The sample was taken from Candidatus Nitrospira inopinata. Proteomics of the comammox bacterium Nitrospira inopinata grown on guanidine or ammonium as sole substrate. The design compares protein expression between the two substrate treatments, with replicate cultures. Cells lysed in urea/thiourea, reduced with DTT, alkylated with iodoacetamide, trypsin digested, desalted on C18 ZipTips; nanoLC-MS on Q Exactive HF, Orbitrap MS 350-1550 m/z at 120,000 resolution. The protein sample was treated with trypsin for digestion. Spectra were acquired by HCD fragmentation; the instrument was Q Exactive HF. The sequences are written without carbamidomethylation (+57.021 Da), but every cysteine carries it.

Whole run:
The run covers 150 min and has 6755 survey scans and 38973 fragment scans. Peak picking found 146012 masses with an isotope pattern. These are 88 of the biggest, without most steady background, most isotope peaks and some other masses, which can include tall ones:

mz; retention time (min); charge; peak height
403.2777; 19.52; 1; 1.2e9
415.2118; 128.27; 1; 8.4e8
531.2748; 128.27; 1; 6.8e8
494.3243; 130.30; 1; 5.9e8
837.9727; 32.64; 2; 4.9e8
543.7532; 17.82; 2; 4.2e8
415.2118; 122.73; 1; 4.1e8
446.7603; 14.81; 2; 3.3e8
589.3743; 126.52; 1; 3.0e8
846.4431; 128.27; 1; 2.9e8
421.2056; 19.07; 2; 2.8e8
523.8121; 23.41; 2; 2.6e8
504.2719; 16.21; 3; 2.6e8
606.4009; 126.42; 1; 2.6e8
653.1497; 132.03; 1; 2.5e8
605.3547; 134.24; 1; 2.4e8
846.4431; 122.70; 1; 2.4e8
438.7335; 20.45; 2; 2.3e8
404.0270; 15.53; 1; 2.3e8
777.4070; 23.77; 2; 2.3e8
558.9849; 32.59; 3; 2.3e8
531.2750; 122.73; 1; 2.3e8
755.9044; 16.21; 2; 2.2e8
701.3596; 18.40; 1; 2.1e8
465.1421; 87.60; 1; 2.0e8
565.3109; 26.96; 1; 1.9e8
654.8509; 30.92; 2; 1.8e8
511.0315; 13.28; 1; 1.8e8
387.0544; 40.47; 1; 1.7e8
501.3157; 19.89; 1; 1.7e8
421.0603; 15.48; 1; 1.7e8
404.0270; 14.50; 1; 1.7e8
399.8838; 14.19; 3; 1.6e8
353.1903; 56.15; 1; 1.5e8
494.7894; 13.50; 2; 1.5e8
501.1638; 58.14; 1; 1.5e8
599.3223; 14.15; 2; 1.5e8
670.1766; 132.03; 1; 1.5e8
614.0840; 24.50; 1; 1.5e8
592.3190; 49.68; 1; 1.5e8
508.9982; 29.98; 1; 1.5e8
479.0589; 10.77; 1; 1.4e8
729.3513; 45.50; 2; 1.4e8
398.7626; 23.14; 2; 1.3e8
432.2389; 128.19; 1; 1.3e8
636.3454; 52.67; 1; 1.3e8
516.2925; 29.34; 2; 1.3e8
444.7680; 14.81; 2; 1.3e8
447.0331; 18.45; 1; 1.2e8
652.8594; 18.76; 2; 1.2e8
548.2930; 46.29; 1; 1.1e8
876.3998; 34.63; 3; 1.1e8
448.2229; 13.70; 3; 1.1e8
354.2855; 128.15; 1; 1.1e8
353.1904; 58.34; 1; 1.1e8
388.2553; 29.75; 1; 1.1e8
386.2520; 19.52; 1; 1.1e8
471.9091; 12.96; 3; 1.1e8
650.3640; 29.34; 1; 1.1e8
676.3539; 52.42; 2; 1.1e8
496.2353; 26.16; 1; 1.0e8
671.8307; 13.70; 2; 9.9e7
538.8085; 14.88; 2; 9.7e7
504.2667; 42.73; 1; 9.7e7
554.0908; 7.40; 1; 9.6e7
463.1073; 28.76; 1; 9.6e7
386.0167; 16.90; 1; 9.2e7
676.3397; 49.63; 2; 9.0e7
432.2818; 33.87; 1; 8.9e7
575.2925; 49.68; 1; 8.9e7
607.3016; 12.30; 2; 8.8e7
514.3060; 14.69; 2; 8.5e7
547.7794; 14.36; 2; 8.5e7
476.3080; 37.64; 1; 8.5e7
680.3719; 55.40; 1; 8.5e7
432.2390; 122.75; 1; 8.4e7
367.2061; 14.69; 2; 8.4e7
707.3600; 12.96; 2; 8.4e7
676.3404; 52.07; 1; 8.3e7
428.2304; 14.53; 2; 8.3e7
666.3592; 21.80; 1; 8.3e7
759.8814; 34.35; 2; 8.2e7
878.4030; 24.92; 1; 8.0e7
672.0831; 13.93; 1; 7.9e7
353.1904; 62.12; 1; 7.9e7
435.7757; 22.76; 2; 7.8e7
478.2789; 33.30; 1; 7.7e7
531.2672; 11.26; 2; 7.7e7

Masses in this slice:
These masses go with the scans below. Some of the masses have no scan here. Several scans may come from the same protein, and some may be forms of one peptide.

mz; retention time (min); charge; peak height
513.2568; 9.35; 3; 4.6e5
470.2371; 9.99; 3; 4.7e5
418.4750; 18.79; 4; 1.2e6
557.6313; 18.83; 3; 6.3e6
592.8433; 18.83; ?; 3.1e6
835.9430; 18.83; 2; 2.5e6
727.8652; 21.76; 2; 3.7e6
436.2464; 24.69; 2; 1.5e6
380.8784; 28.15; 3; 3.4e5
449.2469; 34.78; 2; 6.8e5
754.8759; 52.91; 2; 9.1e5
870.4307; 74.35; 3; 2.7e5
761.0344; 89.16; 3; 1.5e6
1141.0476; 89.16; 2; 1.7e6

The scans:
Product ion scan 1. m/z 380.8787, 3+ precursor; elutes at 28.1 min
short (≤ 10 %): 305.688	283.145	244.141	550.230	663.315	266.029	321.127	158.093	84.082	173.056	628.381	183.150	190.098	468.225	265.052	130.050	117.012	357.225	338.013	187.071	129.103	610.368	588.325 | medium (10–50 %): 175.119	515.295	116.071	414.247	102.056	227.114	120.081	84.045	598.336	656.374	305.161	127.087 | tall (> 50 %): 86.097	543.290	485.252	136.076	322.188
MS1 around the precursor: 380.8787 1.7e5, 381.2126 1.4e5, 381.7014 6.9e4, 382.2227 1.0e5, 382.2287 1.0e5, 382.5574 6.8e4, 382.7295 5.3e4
Possible peptides:
- SRLGELYFR | 99%
Annotation:
immonium E-H2O: 84.045
immonium L/I: 86.097
immonium E: 102.056
immonium F: 120.081
immonium Y: 136.076
y1-NH3: 158.093
y1: 175.119
int(GE): 187.071
b2-NH3: 227.114
b2: 244.141
y2-NH3: 305.161
y2: 322.188
b3: 357.225
b4: 414.247
y3-NH3: 468.225
y3: 485.252
a5: 515.295
b5: 543.290
y4: 598.336
a6: 628.381
b6: 656.374

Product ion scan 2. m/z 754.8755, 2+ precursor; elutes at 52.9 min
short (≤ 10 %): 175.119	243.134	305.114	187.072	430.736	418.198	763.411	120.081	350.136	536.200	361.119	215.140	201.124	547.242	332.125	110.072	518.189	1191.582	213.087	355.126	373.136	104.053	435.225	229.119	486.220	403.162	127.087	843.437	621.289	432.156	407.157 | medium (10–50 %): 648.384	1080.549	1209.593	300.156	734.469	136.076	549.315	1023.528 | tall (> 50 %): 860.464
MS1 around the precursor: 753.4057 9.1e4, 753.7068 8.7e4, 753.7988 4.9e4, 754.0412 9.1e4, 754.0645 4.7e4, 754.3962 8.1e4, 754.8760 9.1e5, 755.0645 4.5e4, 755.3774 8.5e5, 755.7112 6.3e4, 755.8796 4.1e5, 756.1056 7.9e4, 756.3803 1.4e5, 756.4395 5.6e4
Possible peptides:
- ADIEGYPDVGGLFR | 99%
Annotation:
immonium F: 120.081
immonium Y: 136.076
y1: 175.119
b2: 187.072
int(DI-CO): 201.124
int(PD): 213.087
int(IE-CO): 215.140
int(DI): 229.119
int(IE): 243.134
b3: 300.156
int(EGY-H2O): 332.125
int(EGY): 350.136
y8^2+: 430.736
b5: 486.220
y5: 549.315
y6: 648.384
y7: 763.411
y8-NH3: 843.437
y8: 860.464
y9: 1023.528
y10: 1080.549
y11-H2O: 1191.582
y11: 1209.593

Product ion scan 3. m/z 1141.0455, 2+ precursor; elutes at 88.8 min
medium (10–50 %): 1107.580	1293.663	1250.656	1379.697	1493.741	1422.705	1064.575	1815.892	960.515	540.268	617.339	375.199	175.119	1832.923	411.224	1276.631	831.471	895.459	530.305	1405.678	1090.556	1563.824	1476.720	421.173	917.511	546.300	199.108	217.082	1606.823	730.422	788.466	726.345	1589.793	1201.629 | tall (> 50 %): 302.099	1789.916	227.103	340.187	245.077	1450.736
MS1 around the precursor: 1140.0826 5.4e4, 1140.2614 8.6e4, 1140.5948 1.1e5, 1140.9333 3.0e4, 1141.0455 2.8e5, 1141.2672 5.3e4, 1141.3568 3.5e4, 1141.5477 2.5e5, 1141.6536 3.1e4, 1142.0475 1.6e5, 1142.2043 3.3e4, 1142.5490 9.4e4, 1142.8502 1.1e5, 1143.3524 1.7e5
Possible peptides:
- DEGFPELAEWFETLAK(+43.01)AER | 90%
Annotation:
y1: 175.119
int(PE-CO): 199.108
a2: 217.082
int(PE): 227.103
b2: 245.077
b3: 302.099
int(PEL): 340.187
y3: 375.199
int(PELA): 411.224
int(PELAE): 540.268
y4: 546.300
y5: 617.339
int(PELAEW): 726.345
y6: 730.422
y7: 831.471
y8: 960.515
y9-NH3: 1090.556
y9: 1107.580
y10-NH3: 1276.631
y10: 1293.663
y11-NH3: 1405.678
y11: 1422.705
y12-NH3: 1476.720
y12: 1493.741
y13-NH3: 1589.793
y13: 1606.823
y15-NH3: 1815.892
y15: 1832.923

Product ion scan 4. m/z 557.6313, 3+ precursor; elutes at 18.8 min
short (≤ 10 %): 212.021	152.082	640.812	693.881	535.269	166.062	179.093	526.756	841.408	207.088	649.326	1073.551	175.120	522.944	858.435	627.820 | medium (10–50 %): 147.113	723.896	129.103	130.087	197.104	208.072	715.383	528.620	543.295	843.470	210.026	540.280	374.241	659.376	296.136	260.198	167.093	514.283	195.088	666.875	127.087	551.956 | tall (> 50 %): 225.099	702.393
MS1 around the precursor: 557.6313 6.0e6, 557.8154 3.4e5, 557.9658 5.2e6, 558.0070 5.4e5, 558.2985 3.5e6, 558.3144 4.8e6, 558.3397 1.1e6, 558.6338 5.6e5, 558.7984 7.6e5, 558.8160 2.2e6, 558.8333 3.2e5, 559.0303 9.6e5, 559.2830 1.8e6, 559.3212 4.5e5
Possible peptides:
- SHANRFQK(+43.01)GLDNLK | 90%
Annotation:
y1-H2O: 129.103
y1-NH3: 130.087
y1: 147.113
a2: 197.104
b2-H2O: 207.088
b2: 225.099
y2: 260.198
b3: 296.136
y3: 374.241
b9-NH3^2+: 526.756
y13^3+: 528.620
b9^2+: 535.269
p-NH3^3+: 551.956
b11-NH3^2+: 640.812
b11^2+: 649.326
y6: 659.376
y12-NH3^2+: 715.383
y12^2+: 723.896
b7: 841.408

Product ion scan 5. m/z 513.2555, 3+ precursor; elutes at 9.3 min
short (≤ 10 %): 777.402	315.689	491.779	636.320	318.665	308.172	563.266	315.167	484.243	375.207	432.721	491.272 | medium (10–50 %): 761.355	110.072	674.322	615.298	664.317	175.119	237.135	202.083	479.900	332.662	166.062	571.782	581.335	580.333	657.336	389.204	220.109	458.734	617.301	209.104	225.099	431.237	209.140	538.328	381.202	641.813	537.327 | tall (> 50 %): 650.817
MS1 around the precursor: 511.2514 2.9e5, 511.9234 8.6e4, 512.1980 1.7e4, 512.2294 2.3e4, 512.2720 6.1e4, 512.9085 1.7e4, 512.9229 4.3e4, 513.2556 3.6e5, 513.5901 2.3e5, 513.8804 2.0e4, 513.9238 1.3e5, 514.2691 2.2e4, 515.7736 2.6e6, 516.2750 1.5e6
Possible peptides:
- SHRPGELSGGEQQR | 99%
Annotation:
immonium H: 110.072
y1: 175.119
int(SGG): 202.083
b2: 225.099
int(LSGG): 315.167
b6^2+: 332.662
b3: 381.202
b7^2+: 389.204
y3: 431.237
b8^2+: 432.721
y13^3+: 484.243
y5: 617.301
a6: 636.320
y12^2+: 657.336
b6: 664.317
y6: 674.322
y7: 761.355
b7: 777.402

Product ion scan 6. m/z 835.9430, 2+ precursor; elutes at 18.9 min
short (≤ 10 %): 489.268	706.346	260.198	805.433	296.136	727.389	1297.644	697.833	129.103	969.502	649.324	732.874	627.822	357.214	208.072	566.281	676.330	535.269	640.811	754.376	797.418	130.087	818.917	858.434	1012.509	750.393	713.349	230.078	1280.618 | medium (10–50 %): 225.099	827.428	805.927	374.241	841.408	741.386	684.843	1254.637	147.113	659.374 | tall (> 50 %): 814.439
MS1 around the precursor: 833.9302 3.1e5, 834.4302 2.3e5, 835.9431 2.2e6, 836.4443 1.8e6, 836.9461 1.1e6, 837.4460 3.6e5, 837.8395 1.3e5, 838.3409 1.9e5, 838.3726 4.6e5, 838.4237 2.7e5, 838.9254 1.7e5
The same neutral mass as scan 4, in a different charge state and at about the same time. Recurring here: scan 4's b3, b7, b9^2+, b11^2+, y1, y2, y3 and y6.
Possible peptides:
- SHANRFQK(+43.01)GLDNLK | 90%
Annotation:
y1-H2O: 129.103
y1-NH3: 130.087
y1: 147.113
b2: 225.099
int(DN): 230.078
y2: 260.198
b3: 296.136
y3-NH3: 357.214
y3: 374.241
y4: 489.268
b9^2+: 535.269
b5: 566.281
b11-NH3^2+: 640.811
b11^2+: 649.324
y6: 659.374
b12-NH3^2+: 697.833
b12^2+: 706.346
b6: 713.349
b13-NH3^2+: 754.376
p-NH3^2+: 827.428
b7: 841.408
b8: 1012.509
b11-NH3: 1280.618
b11: 1297.644

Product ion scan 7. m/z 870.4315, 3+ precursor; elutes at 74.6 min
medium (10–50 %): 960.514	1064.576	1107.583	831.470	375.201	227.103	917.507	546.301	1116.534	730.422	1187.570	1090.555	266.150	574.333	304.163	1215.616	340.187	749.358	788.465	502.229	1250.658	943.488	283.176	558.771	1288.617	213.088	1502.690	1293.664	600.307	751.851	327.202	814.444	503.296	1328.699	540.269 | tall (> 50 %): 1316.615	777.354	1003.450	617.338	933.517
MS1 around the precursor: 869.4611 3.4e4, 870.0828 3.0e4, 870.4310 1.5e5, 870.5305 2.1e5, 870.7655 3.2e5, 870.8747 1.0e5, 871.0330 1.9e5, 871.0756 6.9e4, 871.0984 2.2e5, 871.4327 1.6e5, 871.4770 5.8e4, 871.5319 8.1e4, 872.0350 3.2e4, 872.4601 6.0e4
Relative to scan 3, this peptide measures about 328.20 Da heavier. The peaks in common include scan 3's y3, y4, y5, y6, y7, y8, y9 and y10.
Possible peptides:
- TARDEGFPELAEWFETLAK(+43.01)AER | 90%
Annotation:
int(PE): 227.103
y2: 304.163
int(PEL): 340.187
y3: 375.201
b9^2+: 502.229
int(PELAE): 540.269
y4: 546.301
b10^2+: 558.771
y5-NH3: 600.307
y5: 617.338
y6: 730.422
a7: 749.358
b13^2+: 751.851
b7: 777.354
y7-NH3: 814.444
y7: 831.470
y8-NH3: 943.488
y8: 960.514
b9: 1003.450
y9-NH3: 1090.555
y9: 1107.583
b10: 1116.534
b11: 1187.570
a12: 1288.617
y10: 1293.664
b12: 1316.615
b13: 1502.690

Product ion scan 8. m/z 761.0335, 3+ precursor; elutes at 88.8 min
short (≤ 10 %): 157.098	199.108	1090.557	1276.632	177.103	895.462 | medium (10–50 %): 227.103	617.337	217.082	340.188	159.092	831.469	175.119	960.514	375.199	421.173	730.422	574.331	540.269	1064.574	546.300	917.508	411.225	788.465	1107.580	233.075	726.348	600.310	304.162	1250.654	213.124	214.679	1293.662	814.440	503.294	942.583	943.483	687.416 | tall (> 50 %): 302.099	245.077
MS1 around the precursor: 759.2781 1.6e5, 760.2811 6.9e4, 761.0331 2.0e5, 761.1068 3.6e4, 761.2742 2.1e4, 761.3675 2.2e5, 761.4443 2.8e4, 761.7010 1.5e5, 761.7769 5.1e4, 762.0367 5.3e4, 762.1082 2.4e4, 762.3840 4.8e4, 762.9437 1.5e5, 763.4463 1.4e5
The same neutral mass as scan 3, at another charge and at about the same time. Shared peaks include that scan's y3, y4, y5, y6, y7, y8, y9 and y10.
Possible peptides:
- DEGFPELAEWFETLAK(+43.01)AER | 90%
Annotation:
immonium W: 159.092
y1: 175.119
int(PE-CO): 199.108
a2: 217.082
int(PE): 227.103
b2: 245.077
b3: 302.099
y2: 304.162
int(PEL): 340.188
y3: 375.199
int(PELA): 411.225
int(PELAE): 540.269
y4: 546.300
y5-NH3: 600.310
y5: 617.337
int(PELAEW): 726.348
y6: 730.422
y7-NH3: 814.440
y7: 831.469
y8-NH3: 943.483
y8: 960.514
y9-NH3: 1090.557
y9: 1107.580
y10-NH3: 1276.632
y10: 1293.662

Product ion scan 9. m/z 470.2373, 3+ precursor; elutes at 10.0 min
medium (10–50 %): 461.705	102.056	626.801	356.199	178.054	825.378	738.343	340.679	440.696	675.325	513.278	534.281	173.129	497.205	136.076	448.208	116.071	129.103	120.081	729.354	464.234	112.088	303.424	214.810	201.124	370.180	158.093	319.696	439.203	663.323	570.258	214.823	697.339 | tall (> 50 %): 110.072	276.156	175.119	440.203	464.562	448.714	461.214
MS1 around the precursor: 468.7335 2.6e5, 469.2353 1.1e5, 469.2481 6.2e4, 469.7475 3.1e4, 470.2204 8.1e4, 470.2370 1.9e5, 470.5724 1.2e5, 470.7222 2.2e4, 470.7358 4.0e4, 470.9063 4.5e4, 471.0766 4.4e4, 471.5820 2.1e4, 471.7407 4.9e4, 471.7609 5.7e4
Possible peptides:
- RLNESEEGRYR | 99%
Annotation:
immonium E: 102.056
immonium R-NH3: 112.088
immonium Y: 136.076
y1-NH3: 158.093
y1: 175.119
y4^2+: 276.156
y5^2+: 340.679
y7-NH3^2+: 440.203
y7^2+: 448.714
p-H2O^3+: 464.234
p-NH3^3+: 464.562
b4: 513.278
y4-NH3: 534.281
y9^2+: 570.258
y10^2+: 626.801
y5-NH3: 663.323
b6: 729.354

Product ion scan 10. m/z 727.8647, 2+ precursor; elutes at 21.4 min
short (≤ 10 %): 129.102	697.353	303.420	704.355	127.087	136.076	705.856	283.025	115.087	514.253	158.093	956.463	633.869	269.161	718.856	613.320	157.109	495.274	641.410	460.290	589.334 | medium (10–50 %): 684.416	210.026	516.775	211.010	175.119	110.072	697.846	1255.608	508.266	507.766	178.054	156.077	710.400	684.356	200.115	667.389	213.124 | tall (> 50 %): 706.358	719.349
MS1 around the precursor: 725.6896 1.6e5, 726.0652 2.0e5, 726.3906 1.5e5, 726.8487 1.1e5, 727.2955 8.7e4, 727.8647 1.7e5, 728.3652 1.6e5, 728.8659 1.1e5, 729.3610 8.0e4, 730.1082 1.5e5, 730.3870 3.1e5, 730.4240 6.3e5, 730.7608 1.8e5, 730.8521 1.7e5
Possible peptides:
- (+43.01)-RPTTFAYQSQGR | 40%
- something else | 60%
Annotation:
immonium Y: 136.076
y1-H2O: 157.109
y1-NH3: 158.093
y1: 175.119
b1: 200.115
p-H2O^2+: 718.856
p-NH3^2+: 719.349
y8: 956.463
y11: 1255.608

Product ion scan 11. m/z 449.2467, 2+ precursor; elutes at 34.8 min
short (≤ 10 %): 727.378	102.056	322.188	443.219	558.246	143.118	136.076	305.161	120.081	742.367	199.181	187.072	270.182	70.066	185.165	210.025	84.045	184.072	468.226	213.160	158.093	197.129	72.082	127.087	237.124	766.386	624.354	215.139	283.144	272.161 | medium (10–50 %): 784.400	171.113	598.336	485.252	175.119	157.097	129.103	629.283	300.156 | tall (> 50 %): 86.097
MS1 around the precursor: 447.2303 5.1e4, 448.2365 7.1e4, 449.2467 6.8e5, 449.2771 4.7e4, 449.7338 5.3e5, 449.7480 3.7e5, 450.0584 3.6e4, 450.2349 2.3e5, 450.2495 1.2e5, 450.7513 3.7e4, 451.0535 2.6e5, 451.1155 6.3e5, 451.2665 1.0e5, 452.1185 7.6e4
Compared with scan 1, the neutral mass is about 243.14 Da lighter. Recurring here: that scan's y1, y2, y3 and y4. Moved by the same mass: scan 1's b4 to 171.113 (b2 here), b5 to 300.156 (b3 here).
Possible peptides:
- LGELYFR | 99%
Annotation:
immonium E-H2O: 84.045
immonium L/I: 86.097
immonium E: 102.056
immonium F: 120.081
immonium Y: 136.076
a2: 143.118
y1-NH3: 158.093
b2: 171.113
y1: 175.119
int(GE): 187.072
a3: 272.161
b3: 300.156
y2-NH3: 305.161
y2: 322.188
y3-NH3: 468.226
y3: 485.252
y4: 598.336
y5: 727.378
y6-H2O: 766.386
y6: 784.400

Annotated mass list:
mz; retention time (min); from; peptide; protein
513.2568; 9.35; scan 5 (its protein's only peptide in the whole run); SHRPGELSGGEQQR; ABC transporter domain-containing protein (A0A0S4KWY6) (rests on one peptide)
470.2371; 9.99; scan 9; RLNESEEGRYR; hemH
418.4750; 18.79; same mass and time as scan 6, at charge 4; SHANRFQK(+43.01)GLDNLK; rbr
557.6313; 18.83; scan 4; SHANRFQK(+43.01)GLDNLK; rbr
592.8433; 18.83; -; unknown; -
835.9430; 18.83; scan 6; SHANRFQK(+43.01)GLDNLK; rbr
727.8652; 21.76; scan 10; (+43.01)-RPTTFAYQSQGR (only a guess); hemH, if the peptide is right
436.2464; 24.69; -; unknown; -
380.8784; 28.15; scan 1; SRLGELYFR; Uncharacterized protein (A0A0S4KY70)
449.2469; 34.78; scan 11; LGELYFR; Uncharacterized protein (A0A0S4KY70)
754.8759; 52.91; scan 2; ADIEGYPDVGGLFR; rbr
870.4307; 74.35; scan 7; TARDEGFPELAEWFETLAK(+43.01)AER; rbr
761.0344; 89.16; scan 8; DEGFPELAEWFETLAK(+43.01)AER; rbr
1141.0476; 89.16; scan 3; DEGFPELAEWFETLAK(+43.01)AER; rbr

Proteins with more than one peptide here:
- Scans 1 and 11: 2 peptides of Uncharacterized protein (NITINOP_3300, A0A0S4KY70, Candidatus Nitrospira). These scans cover residues 51-59 of its 273 residues.
- Scans 2, 3, 4, 6, 7 and 8: 4 peptides of Rubrerythrin (rbr, A0A0S4KSY1, Candidatus Nitrospira). These scans cover residues 35-48 and 105-140 of its 140 residues.